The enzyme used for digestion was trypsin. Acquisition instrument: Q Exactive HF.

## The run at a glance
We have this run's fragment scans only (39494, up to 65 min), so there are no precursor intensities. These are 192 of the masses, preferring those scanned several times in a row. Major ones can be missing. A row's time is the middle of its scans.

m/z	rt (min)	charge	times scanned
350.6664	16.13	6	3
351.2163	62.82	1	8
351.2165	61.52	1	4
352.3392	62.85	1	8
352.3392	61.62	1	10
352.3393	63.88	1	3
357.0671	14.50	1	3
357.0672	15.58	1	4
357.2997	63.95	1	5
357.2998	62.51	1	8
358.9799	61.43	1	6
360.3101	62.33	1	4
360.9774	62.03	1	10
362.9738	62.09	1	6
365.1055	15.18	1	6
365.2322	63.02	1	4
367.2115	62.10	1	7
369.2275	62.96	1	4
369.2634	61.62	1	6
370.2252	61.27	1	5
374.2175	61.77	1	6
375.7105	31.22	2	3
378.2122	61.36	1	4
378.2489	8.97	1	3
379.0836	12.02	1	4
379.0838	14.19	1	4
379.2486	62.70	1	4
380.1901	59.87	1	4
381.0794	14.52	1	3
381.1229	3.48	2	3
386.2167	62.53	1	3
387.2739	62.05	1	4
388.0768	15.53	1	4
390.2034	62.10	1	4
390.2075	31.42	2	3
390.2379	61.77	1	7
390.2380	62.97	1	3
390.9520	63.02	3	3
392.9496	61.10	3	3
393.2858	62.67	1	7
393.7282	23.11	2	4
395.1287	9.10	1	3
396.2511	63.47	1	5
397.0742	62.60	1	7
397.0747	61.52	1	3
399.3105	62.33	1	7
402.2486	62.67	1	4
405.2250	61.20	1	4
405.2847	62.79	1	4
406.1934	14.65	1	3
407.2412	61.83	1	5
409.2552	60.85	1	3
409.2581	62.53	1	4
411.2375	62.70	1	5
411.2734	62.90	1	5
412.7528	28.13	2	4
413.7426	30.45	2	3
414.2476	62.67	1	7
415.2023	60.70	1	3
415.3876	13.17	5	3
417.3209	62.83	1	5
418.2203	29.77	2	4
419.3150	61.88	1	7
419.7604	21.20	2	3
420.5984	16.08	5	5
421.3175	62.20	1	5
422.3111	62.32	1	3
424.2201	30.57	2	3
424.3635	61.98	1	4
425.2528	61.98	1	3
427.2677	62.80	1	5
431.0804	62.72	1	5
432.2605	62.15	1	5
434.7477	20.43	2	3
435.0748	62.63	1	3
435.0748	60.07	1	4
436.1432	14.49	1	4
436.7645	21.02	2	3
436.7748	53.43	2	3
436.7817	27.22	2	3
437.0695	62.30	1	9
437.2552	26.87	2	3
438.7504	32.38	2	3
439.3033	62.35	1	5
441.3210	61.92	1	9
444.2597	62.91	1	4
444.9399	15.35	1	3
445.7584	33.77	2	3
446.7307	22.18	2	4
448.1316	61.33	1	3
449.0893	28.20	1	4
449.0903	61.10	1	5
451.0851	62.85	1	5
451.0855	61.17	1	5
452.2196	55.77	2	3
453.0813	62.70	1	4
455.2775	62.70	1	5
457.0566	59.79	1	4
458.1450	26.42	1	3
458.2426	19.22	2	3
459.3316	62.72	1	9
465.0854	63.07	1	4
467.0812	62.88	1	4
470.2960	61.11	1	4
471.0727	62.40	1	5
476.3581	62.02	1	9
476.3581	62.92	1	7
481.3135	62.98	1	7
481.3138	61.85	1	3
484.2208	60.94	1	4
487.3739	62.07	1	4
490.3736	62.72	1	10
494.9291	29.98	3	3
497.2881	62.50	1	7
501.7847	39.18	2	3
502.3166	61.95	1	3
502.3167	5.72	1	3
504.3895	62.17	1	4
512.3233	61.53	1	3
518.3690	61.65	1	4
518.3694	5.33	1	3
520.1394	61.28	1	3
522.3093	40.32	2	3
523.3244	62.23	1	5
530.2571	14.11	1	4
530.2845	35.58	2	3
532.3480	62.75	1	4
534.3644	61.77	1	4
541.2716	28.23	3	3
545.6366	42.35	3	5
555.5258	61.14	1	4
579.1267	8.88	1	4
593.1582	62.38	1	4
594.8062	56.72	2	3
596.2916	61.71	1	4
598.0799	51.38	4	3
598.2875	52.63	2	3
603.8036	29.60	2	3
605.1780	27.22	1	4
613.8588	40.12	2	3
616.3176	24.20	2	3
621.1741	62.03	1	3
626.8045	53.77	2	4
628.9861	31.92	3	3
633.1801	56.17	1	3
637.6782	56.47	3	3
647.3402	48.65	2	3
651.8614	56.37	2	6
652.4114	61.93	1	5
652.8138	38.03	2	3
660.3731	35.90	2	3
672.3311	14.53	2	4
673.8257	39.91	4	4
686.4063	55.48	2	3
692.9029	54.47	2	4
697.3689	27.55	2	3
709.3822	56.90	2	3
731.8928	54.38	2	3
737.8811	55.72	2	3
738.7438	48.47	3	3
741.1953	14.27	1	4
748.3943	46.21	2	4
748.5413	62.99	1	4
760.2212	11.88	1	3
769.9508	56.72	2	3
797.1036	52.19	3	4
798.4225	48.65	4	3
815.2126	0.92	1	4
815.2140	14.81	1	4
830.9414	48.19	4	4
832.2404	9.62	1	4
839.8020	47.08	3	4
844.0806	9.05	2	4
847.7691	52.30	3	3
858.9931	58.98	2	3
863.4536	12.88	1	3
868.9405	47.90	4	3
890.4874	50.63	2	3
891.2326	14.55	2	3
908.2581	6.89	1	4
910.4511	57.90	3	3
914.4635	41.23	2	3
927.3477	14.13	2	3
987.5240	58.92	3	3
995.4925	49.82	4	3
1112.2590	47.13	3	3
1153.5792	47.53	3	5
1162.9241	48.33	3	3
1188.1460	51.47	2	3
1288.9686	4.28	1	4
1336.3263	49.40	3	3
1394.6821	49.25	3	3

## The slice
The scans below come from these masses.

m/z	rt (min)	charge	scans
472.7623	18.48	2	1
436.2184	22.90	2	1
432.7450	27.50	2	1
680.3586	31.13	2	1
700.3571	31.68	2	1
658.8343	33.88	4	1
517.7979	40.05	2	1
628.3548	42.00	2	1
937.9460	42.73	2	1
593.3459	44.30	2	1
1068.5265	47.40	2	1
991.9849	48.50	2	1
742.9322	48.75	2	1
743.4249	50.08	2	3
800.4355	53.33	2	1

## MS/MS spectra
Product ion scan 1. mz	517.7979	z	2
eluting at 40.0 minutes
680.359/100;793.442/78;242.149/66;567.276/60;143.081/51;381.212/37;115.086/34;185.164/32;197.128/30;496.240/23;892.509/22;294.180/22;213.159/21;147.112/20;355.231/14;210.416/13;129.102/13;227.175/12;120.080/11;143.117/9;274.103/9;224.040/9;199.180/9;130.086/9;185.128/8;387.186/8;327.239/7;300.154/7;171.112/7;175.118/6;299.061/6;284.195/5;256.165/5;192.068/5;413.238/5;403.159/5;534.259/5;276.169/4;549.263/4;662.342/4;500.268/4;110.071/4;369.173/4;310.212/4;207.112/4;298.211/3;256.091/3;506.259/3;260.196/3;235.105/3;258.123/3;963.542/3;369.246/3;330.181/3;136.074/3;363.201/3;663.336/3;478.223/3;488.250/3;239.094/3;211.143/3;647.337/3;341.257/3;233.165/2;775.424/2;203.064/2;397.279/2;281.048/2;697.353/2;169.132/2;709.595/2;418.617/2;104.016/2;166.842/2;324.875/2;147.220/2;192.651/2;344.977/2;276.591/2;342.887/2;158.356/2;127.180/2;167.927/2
Peptide call: AAVLLADSFK (prob. 0.99)
Annotation: 115.086 (a2), 120.080 (immonium F), 129.102 (y1-H2O), 130.086 (y1-NH3), 143.081 (b2), 143.117 (int. AV-CO), 147.112 (y1), 171.112 (int. AV), 185.128 (int. LA), 185.164 (int. VL-CO), 199.180 (int. LL-CO), 203.064 (int. DS), 207.112 (int. SF-CO), 213.159 (int. VL), 227.175 (int. LL), 235.105 (int. SF), 242.149 (b3), 256.091 (int. ADS-H2O), 274.103 (int. ADS), 276.169 (y2-H2O), 284.195 (int. AVL), 294.180 (y2), 298.211 (int. LLA), 300.154 (int. LAD), 327.239 (a4), 355.231 (b4), 363.201 (y3-H2O), 381.212 (y3), 387.186 (int. LADS), 397.279 (int. AVLL), 413.238 (int. LLAD), 478.223 (y4-H2O), 496.240 (y4), 549.263 (y5-H2O), 567.276 (y5), 662.342 (y6-H2O), 663.336 (y6-NH3), 680.359 (y6), 793.442 (y7), 892.509 (y8), 963.542 (y9)

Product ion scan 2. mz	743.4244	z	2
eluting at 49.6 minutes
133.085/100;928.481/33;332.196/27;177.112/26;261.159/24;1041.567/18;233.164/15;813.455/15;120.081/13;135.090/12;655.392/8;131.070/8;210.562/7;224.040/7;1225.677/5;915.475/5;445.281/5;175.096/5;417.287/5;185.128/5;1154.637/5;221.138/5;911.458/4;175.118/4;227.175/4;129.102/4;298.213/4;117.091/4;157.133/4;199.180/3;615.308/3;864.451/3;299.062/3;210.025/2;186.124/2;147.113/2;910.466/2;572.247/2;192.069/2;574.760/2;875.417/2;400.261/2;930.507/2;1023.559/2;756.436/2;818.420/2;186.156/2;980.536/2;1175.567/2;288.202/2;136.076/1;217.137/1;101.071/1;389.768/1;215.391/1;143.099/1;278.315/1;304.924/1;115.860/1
Peptide call: FLALLN[Deamidated]GTPNGVIR (prob. 0.99)
Annotation: 120.081 (immonium F), 157.133 (int. LA-CO), 175.118 (y1), 185.128 (int. LA), 199.180 (int. LL-CO), 227.175 (int. LL), 233.164 (a2), 261.159 (b2), 288.202 (y2), 298.213 (int. LAL), 332.196 (b3), 417.287 (a4), 445.281 (b4), 655.392 (y6), 756.436 (y7), 813.455 (y8), 910.466 (y9-H2O), 911.458 (y9-NH3), 928.481 (y9), 1023.559 (y10-H2O), 1041.567 (y10), 1154.637 (y11), 1225.677 (y12)

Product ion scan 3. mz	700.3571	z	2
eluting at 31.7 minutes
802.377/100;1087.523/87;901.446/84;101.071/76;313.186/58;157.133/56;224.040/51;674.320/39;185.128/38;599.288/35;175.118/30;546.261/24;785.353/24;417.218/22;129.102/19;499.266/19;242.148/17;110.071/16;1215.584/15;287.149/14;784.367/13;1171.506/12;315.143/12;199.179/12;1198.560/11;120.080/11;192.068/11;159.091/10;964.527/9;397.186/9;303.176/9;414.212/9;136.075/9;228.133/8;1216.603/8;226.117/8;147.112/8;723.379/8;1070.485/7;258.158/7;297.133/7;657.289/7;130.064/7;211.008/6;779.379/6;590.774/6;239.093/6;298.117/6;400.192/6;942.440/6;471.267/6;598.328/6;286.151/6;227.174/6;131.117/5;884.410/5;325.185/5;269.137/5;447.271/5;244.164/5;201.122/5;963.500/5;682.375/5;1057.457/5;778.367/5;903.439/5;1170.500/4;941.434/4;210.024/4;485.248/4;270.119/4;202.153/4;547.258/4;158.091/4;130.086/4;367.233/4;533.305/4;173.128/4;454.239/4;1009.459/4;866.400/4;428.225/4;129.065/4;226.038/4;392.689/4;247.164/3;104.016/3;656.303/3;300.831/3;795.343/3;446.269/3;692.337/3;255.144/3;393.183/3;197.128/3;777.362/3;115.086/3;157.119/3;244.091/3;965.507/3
Peptide call: ALQWVQQENQR (prob. 0.99)
Annotation: 101.071 (immonium Q), 157.133 (a2), 158.091 (y1-NH3), 159.091 (immonium W), 175.118 (y1), 185.128 (b2), 228.133 (int. VQ), 242.148 (int. LQ), 244.091 (int. EN), 286.151 (y2-NH3), 287.149 (int. QW-CO), 303.176 (y2), 313.186 (b3), 315.143 (int. QW), 392.689 (y6-H2O 2+), 393.183 (y6-NH3 2+), 400.192 (y3-NH3), 414.212 (int. QWV), 417.218 (y3), 428.225 (int. LQW), 471.267 (a4), 499.266 (b4), 546.261 (y4), 598.328 (b5), 599.288 (y9-H2O 2+), 656.303 (y5-H2O), 657.289 (y5-NH3), 674.320 (y5), 784.367 (y6-H2O), 785.353 (y6-NH3), 802.377 (y6), 901.446 (y7), 1087.523 (y8), 1198.560 (y9-NH3), 1215.584 (y9)

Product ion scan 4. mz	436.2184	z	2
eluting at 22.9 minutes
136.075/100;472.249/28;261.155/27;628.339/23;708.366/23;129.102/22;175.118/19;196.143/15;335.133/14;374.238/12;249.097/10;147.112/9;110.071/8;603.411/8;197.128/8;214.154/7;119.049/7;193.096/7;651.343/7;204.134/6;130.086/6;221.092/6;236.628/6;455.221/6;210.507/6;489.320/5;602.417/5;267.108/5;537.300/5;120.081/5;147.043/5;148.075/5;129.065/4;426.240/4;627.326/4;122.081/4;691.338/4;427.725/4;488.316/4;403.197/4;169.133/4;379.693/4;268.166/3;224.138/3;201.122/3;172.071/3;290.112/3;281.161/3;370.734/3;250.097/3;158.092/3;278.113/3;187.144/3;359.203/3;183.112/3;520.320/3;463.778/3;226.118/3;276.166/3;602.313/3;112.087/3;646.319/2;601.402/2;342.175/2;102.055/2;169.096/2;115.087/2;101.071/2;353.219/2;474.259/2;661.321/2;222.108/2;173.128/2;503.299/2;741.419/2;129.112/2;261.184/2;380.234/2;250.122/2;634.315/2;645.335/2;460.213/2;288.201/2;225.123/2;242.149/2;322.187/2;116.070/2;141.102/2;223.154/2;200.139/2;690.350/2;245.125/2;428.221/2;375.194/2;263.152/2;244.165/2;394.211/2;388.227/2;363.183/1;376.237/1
Peptide call: YGNYIGGK (prob. 0.99)
Annotation: 129.102 (y1-H2O), 130.086 (y1-NH3), 136.075 (immonium Y), 147.112 (y1), 193.096 (a2), 204.134 (y2), 221.092 (b2), 261.155 (y3), 335.133 (b3), 374.238 (y4), 537.300 (y5), 634.315 (y6-NH3), 651.343 (y6), 691.338 (y7-NH3), 708.366 (y7)

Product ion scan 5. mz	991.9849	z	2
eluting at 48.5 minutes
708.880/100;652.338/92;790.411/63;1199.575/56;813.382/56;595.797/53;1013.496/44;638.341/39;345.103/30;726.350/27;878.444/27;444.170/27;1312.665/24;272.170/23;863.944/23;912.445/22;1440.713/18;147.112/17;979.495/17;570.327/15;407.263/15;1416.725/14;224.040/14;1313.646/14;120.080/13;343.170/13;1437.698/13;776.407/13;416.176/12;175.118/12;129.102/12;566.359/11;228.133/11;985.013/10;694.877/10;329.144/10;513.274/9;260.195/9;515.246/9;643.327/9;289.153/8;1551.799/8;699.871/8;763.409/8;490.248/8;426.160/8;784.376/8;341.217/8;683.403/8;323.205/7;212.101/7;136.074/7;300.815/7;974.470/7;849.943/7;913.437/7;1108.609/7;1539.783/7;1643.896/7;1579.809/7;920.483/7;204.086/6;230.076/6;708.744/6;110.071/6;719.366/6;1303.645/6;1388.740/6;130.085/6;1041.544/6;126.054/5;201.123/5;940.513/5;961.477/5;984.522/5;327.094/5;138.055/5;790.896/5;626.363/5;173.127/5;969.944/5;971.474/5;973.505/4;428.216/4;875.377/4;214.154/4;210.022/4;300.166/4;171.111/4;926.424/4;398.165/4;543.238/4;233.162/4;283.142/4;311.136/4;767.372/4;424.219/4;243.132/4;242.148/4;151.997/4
Peptide call: DDGGVVQLWTVSPNGGEPR (prob. 0.99)
Annotation: 175.118 (y1), 230.076 (int. DGG), 272.170 (y2), 327.094 (b4-H2O), 329.144 (int. DGGV), 341.217 (int. VQL), 345.103 (b4), 416.176 (a5), 426.160 (b5-H2O), 444.170 (b5), 515.246 (a6), 543.238 (b6), 726.350 (y7), 784.376 (b8), 813.382 (y8), 912.445 (y9), 1013.496 (y10), 1199.575 (y11), 1312.665 (y12), 1440.713 (y13), 1539.783 (y14)

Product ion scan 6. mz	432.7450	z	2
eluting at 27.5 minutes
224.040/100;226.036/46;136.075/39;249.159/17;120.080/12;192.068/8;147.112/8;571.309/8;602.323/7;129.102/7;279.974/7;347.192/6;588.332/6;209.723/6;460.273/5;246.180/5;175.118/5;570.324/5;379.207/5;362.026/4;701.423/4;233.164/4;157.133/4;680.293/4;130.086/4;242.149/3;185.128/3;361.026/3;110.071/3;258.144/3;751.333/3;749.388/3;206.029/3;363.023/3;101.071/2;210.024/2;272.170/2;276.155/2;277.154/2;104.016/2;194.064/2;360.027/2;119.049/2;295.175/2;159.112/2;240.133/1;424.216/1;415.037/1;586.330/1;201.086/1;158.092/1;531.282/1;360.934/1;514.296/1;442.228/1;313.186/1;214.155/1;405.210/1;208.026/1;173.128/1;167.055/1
Peptide call: YLQLAEK (prob. 0.99)
Annotation: 101.071 (immonium Q), 129.102 (y1-H2O), 130.086 (y1-NH3), 136.075 (immonium Y), 147.112 (y1), 249.159 (a2), 258.144 (y2-H2O), 276.155 (y2), 277.154 (b2), 313.186 (int. QLA), 347.192 (y3), 405.210 (b3), 442.228 (int. QLAE), 460.273 (y4), 570.324 (y5-H2O), 571.309 (y5-NH3), 588.332 (y5), 701.423 (y6)

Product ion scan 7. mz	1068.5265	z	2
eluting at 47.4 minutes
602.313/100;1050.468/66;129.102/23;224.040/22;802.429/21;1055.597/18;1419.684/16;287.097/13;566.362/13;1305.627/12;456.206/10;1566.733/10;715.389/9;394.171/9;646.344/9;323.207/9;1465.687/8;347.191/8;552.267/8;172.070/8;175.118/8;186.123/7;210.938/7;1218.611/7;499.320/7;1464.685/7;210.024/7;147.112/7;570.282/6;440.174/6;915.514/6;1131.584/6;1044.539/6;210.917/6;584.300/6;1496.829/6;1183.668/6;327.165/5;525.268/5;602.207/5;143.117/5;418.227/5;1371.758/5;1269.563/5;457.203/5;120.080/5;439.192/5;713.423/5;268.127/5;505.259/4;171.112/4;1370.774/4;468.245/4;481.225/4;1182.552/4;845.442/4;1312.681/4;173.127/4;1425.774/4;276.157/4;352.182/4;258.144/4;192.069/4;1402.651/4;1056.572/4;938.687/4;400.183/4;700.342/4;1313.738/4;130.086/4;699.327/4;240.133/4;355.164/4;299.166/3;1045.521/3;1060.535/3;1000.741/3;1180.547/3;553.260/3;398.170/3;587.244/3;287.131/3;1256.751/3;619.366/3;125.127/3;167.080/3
Peptide call: GLNGDLFNSSSEISLPSAAEK (prob. 0.99)
Annotation: 120.080 (immonium F), 129.102 (y1-H2O), 130.086 (y1-NH3), 143.117 (a2), 147.112 (y1), 171.112 (b2), 172.070 (int. NG), 258.144 (y2-H2O), 268.127 (b3-NH3), 276.157 (y2), 287.097 (int. NGD), 327.165 (int. PSAA), 347.191 (y3), 400.183 (int. LNGD), 418.227 (y4), 439.192 (b5-H2O), 440.174 (b5-NH3), 456.206 (int. PSAAE), 457.203 (b5), 505.259 (y5), 552.267 (b6-H2O), 553.260 (b6-NH3), 570.282 (b6), 584.300 (y6-H2O), 602.313 (y6), 715.389 (y7), 802.429 (y8), 915.514 (y9), 1044.539 (y10), 1131.584 (y11), 1218.611 (y12), 1305.627 (y13), 1402.651 (y14-NH3), 1419.684 (y14), 1566.733 (y15)

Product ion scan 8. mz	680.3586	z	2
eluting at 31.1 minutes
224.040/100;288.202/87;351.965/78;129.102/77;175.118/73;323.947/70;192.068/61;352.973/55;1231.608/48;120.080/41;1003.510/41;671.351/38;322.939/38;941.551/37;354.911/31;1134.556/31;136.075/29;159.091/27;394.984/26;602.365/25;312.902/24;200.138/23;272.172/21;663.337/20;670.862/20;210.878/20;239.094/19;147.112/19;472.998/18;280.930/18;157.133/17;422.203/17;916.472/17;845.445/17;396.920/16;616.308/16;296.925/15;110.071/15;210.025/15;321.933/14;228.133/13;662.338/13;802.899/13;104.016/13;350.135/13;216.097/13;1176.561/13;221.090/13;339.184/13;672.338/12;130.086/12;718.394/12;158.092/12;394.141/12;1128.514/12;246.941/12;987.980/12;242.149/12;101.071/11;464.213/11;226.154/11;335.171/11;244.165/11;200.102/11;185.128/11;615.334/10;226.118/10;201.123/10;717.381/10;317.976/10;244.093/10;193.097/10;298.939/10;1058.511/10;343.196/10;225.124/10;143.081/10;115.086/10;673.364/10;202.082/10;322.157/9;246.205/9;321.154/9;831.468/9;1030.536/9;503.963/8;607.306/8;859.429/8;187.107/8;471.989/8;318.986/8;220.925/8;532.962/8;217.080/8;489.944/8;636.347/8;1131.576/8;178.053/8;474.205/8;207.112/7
Peptide call: KPMSAQDLLNSR (prob. 0.99)
Annotation: 101.071 (immonium Q), 158.092 (y1-NH3), 175.118 (y1), 226.154 (b2), 339.184 (b3-H2O), 602.365 (y5), 607.306 (y11-H2O 2+), 616.308 (y11 2+), 671.351 (precursor-H2O 2+), 717.381 (y6), 845.445 (y7), 916.472 (y8), 1003.510 (y9), 1134.556 (y10), 1231.608 (y11)

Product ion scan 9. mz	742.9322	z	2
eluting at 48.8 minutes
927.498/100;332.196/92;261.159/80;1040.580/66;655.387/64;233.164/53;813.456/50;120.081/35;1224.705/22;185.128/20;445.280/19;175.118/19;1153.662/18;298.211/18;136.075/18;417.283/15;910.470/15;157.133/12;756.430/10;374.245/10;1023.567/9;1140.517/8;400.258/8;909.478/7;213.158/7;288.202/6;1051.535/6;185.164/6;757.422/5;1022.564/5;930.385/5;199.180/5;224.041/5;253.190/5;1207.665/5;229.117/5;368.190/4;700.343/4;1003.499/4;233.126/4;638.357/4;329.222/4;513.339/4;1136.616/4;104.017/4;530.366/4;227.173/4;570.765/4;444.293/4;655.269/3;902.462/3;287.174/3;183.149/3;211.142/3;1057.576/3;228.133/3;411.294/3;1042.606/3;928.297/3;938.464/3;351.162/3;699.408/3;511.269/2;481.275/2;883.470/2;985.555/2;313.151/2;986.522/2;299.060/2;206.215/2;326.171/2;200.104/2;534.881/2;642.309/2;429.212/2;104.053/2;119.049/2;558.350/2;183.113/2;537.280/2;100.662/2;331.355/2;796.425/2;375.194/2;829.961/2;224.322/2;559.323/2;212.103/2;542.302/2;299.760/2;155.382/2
Compared with scan 2, the neutral mass is about 0.98 Da lighter. The peaks in common include scan 2's b2, b3, b4, y1, y2, y6, y7 and y8. Shifted by that mass: scan 2's y9 to 927.498, y10 to 1040.580, y11 to 1153.662, y12 to 1224.705.
Peptide call: FLALLNGTPNGVIR (prob. 0.99)
Annotation: 120.081 (immonium F), 157.133 (int. LA-CO), 175.118 (y1), 185.128 (int. LA), 185.164 (int. VI-CO), 199.180 (int. LL-CO), 212.103 (int. PN), 213.158 (int. VI), 227.173 (int. LL), 228.133 (int. LN), 233.164 (a2), 261.159 (b2), 288.202 (y2), 298.211 (int. LAL), 313.151 (int. TPN), 332.196 (b3), 368.190 (int. PNGV), 411.294 (int. LALL), 417.283 (a4), 444.293 (y4), 445.280 (b4), 481.275 (int. PNGVI), 638.357 (y6-NH3), 655.387 (y6), 756.430 (y7), 796.425 (y8-NH3), 813.456 (y8), 909.478 (y9-H2O), 910.470 (y9-NH3), 927.498 (y9), 1022.564 (y10-H2O), 1023.567 (b10-H2O), 1040.580 (y10), 1153.662 (y11), 1207.665 (y12-NH3), 1224.705 (y12)

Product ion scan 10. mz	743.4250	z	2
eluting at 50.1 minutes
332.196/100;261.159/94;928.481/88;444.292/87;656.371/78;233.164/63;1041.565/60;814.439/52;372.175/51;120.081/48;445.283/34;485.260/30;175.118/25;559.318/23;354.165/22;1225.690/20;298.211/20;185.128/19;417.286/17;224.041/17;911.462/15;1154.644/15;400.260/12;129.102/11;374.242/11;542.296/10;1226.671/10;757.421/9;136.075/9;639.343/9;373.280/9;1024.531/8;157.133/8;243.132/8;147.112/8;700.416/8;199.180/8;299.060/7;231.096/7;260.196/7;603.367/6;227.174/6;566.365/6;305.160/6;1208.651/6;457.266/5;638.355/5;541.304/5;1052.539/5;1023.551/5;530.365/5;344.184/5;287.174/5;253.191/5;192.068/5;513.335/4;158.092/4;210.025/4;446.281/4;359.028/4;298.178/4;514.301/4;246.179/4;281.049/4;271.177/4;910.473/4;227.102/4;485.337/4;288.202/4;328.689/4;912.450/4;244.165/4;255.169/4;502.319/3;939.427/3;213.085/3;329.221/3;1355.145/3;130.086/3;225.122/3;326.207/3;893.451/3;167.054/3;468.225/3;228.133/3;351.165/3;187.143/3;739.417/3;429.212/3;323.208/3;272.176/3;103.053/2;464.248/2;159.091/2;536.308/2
Same precursor as scan 2. A modification may sit on another residue here, which would move the fragments between the two sites. Shared peaks include that scan's b3, b4, y1, y2, y9, y10, y11 and y12.
Peptide call: FLALLNGTPN[Deamidated]GVIR (prob. 0.99)
Annotation: 120.081 (immonium F), 157.133 (int. LA-CO), 158.092 (y1-NH3), 175.118 (y1), 185.128 (int. LA), 199.180 (int. LL-CO), 213.085 (int. PN[Deamidated]), 227.174 (int. LL), 228.133 (int. LN), 233.164 (a2), 261.159 (b2), 271.177 (y2-NH3), 288.202 (y2), 298.211 (int. LAL), 332.196 (b3), 417.286 (a4), 444.292 (y4), 445.283 (b4), 542.296 (y5-NH3), 559.318 (y5), 639.343 (y6-NH3), 656.371 (y6), 757.421 (y7), 814.439 (y8), 910.473 (y9-H2O), 911.462 (y9-NH3), 928.481 (y9), 1023.551 (y10-H2O), 1041.565 (y10), 1154.644 (y11), 1208.651 (y12-NH3), 1225.690 (y12)

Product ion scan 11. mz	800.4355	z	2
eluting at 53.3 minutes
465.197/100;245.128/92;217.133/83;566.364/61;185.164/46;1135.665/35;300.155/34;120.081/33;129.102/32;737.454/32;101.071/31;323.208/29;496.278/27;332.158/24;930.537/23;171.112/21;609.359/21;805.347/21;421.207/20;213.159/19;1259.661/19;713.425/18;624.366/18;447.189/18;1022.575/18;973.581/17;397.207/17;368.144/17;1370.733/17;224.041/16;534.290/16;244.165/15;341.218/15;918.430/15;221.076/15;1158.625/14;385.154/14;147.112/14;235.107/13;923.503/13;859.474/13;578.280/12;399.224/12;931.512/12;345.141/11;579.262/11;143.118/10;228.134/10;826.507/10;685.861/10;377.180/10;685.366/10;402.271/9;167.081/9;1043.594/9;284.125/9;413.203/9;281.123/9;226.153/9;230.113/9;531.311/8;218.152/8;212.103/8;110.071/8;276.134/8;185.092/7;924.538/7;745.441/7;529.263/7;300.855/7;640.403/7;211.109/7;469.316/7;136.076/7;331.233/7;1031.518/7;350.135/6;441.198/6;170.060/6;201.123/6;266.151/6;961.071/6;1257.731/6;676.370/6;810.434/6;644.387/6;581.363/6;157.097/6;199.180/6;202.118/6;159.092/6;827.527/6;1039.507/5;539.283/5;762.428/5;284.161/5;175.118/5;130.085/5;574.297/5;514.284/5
Peptide call: GLEVKPGELVIPFSD (prob. 0.99)
Annotation: 120.081 (immonium F), 143.118 (a2), 171.112 (b2), 221.076 (y2), 284.125 (int. PGE), 300.155 (b3), 332.158 (int. PFS), 350.135 (y3-H2O), 368.144 (y3), 397.207 (b8-NH3 2+), 399.224 (b4), 447.189 (y4-H2O), 465.197 (y4), 496.278 (int. PGELV), 578.280 (y5), 609.359 (int. PGELVI), 624.366 (b6), 810.434 (b8), 1022.575 (b10), 1135.665 (b11)

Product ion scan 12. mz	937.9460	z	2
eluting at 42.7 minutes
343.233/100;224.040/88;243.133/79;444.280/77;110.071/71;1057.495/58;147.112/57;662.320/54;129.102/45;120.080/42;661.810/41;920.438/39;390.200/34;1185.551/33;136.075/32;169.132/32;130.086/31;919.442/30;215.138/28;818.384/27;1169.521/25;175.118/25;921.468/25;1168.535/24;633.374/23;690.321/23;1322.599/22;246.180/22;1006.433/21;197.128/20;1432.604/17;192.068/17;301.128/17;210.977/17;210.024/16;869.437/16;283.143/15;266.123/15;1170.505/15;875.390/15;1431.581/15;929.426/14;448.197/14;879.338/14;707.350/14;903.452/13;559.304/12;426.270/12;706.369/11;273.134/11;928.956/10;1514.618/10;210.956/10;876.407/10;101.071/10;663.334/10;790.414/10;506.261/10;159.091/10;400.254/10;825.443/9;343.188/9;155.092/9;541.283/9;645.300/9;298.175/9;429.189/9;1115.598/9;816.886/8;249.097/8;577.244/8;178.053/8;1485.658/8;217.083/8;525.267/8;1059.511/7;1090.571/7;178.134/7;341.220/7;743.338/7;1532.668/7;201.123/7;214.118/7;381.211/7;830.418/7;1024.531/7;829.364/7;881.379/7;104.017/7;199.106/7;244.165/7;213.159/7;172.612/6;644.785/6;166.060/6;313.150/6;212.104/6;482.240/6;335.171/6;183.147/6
Peptide call: LEFYHQGMYFDTPVK (prob. 0.99)
Annotation: 101.071 (immonium Q), 110.071 (immonium H), 120.080 (immonium F), 129.102 (y1-H2O), 130.086 (y1-NH3), 136.075 (immonium Y), 147.112 (y1), 169.132 (int. PV-CO), 197.128 (int. PV), 199.106 (int. TP), 215.138 (a2), 243.133 (b2), 246.180 (y2), 266.123 (int. HQ), 273.134 (int. YH-CO), 298.175 (int. TPV), 301.128 (int. YH), 343.233 (y3), 390.200 (b3), 426.270 (y4-H2O), 429.189 (int. YHQ), 444.280 (y4), 448.197 (int. FYH), 559.304 (y5), 661.810 (y11 2+), 690.321 (b5), 706.369 (y6), 743.338 (y12 2+), 816.886 (y13 2+), 818.384 (b6), 869.437 (y7), 875.390 (b7), 929.426 (precursor-NH3 2+), 1006.433 (b8), 1057.495 (y9), 1168.535 (y10-NH3), 1169.521 (b9), 1185.551 (y10), 1322.599 (y11), 1431.581 (b11), 1485.658 (y12), 1514.618 (b12-H2O), 1532.668 (b12)

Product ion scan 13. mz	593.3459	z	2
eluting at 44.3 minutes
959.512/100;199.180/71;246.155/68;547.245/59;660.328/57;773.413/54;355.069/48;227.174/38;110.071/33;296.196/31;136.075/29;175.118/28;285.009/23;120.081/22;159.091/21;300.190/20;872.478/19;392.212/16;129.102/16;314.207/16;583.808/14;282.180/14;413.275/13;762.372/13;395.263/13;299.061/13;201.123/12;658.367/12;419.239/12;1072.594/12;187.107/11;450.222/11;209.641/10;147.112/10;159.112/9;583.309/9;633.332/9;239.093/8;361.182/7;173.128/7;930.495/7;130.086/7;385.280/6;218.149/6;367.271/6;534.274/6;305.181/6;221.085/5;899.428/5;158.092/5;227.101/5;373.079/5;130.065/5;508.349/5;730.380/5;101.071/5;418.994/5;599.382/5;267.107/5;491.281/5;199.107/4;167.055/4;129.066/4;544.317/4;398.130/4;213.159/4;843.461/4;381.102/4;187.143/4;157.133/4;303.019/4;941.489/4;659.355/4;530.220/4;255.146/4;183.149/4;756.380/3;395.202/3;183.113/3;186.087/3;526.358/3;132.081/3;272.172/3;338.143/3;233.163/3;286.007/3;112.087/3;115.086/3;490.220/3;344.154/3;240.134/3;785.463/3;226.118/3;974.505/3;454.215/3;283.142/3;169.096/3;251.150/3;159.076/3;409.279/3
Peptide call: ILSVLLGEDAR (prob. 0.99)
Annotation: 112.087 (immonium R-NH3), 158.092 (y1-NH3), 159.112 (int. SV-CO), 169.096 (int. SV-H2O), 173.128 (int. LS-CO), 175.118 (y1), 183.113 (int. LS-H2O), 187.107 (int. SV), 199.180 (a2), 201.123 (int. LS), 213.159 (int. VL), 227.174 (b2), 246.155 (y2), 282.180 (int. LSV-H2O), 296.196 (b3-H2O), 300.190 (int. LSV), 314.207 (b3), 344.154 (y3-NH3), 361.182 (y3), 385.280 (a4), 395.263 (b4-H2O), 413.275 (b4), 490.220 (y4), 508.349 (b5-H2O), 526.358 (b5), 530.220 (y5-NH3), 547.245 (y5), 660.328 (y6), 756.380 (y7-NH3), 773.413 (y7), 872.478 (y8), 959.512 (y9), 1072.594 (y10)
Further peaks fit a co-eluting peptide: IPEFGGLHSLADLQQR (3+, m/z 594.32): 544.317 (y4), 730.380 (y6), 843.461 (y7), 930.495 (y8)

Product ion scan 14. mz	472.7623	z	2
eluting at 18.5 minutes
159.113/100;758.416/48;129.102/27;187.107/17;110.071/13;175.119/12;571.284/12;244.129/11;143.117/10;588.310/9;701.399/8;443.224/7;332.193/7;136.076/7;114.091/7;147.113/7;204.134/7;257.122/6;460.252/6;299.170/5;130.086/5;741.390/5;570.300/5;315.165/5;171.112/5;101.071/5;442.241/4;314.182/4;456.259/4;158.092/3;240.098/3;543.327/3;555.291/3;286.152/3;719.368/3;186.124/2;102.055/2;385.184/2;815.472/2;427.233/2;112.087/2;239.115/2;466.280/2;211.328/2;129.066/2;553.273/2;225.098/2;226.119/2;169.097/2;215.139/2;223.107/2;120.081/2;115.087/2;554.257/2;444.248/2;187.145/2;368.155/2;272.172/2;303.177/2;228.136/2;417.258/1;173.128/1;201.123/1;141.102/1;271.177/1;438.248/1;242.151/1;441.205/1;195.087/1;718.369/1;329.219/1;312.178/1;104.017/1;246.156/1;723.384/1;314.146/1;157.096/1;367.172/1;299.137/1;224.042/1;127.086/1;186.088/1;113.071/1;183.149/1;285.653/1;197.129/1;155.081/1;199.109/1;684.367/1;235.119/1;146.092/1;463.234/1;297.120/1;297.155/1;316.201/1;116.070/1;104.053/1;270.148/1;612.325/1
Peptide call: SVGLQQQGK (prob. 0.99)
Annotation: 101.071 (immonium Q), 129.102 (y1-H2O), 130.086 (y1-NH3), 143.117 (int. GL-CO), 147.113 (y1), 157.096 (int. VG), 158.092 (int. QG-CO), 159.113 (a2), 169.097 (b2-H2O), 171.112 (int. GL), 186.088 (int. QG), 186.124 (y2-H2O), 187.107 (b2), 204.134 (y2), 226.119 (b3-H2O), 242.151 (int. LQ), 244.129 (b3), 257.122 (int. QQ), 299.170 (int. GLQ), 314.146 (int. QQG), 314.182 (y3-H2O), 315.165 (y3-NH3), 332.193 (y3), 385.184 (int. QQQ), 427.233 (int. GLQQ), 442.241 (y4-H2O), 443.224 (y4-NH3), 460.252 (y4), 571.284 (y5-NH3), 588.310 (y5), 684.367 (y6-NH3), 701.399 (y6), 723.384 (b7-H2O), 741.390 (b7), 758.416 (y7)

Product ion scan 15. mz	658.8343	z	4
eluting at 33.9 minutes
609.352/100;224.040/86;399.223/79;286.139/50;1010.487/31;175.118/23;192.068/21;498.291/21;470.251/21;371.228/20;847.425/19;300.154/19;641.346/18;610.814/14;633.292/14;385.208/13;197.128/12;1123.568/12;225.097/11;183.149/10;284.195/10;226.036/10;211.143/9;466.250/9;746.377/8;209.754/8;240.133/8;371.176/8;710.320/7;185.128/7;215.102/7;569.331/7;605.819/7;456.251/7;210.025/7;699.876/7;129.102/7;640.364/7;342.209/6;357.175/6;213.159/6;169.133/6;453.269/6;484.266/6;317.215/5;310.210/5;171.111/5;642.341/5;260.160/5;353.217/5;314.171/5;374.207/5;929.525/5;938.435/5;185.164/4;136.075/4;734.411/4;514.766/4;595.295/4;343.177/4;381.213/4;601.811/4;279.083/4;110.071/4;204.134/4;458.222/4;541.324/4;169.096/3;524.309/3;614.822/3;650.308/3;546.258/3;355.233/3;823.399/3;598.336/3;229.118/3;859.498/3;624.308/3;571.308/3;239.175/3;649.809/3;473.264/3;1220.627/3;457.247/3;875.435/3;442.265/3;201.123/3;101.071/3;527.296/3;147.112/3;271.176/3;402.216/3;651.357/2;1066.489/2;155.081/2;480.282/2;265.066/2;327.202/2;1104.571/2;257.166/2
Peptide call: SHATINPHGIISIGPAQDLDEPHGR (prob. 0.90)
Annotation: 101.071 (immonium Q), 110.071 (immonium H), 175.118 (y1), 225.097 (b2), 381.213 (b11 3+), 458.222 (b9 2+), 466.250 (y4), 514.766 (b10 2+), 571.308 (b11 2+), 595.295 (y5), 605.819 (b12-H2O 2+), 614.822 (b12 2+), 624.308 (b6), 699.876 (b14 2+), 710.320 (y6), 823.399 (y7), 938.435 (y8), 1066.489 (y9), 1123.568 (b22-H2O 2+)

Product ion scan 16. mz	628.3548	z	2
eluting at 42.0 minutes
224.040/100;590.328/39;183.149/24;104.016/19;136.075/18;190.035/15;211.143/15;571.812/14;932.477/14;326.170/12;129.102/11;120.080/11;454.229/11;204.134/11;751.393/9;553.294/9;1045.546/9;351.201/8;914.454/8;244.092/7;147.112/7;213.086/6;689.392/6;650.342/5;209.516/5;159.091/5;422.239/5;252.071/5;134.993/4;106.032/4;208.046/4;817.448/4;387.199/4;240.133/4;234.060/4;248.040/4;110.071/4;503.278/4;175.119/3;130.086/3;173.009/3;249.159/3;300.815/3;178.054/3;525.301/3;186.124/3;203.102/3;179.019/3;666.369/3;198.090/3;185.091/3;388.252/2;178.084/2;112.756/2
Peptide call: IPLDQVPAAFGK (prob. 0.99)
Annotation: 120.080 (immonium F), 129.102 (y1-H2O), 130.086 (y1-NH3), 147.112 (y1), 183.149 (a2), 186.124 (y2-H2O), 204.134 (y2), 211.143 (b2), 240.133 (int. PAA), 326.170 (int. PLD), 351.201 (y3), 387.199 (int. PAAF), 422.239 (y4), 454.229 (int. PLDQ), 553.294 (int. PLDQV), 571.812 (y11 2+), 590.328 (y6), 666.369 (b6), 689.392 (y7), 817.448 (y8), 932.477 (y9)
Further peaks fit a co-eluting peptide: ETLYTFDQLK (2+, m/z 629.32): 388.252 (y3), 503.278 (y4), 751.393 (y6), 914.454 (y7)

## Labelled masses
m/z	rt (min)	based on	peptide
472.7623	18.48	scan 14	SVGLQQQGK
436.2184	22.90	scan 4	YGNYIGGK
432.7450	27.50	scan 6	YLQLAEK
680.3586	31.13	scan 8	KPMSAQDLLNSR
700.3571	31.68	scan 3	ALQWVQQENQR
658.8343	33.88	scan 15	SHATINPHGIISIGPAQDLDEPHGR
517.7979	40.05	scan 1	AAVLLADSFK
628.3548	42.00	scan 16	IPLDQVPAAFGK
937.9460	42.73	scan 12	LEFYHQGMYFDTPVK
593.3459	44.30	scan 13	ILSVLLGEDAR
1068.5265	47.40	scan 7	GLNGDLFNSSSEISLPSAAEK
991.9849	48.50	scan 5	DDGGVVQLWTVSPNGGEPR
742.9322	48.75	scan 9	FLALLNGTPNGVIR
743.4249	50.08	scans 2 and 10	FLALLN[Deamidated]GTPNGVIR
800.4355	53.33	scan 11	GLEVKPGELVIPFSD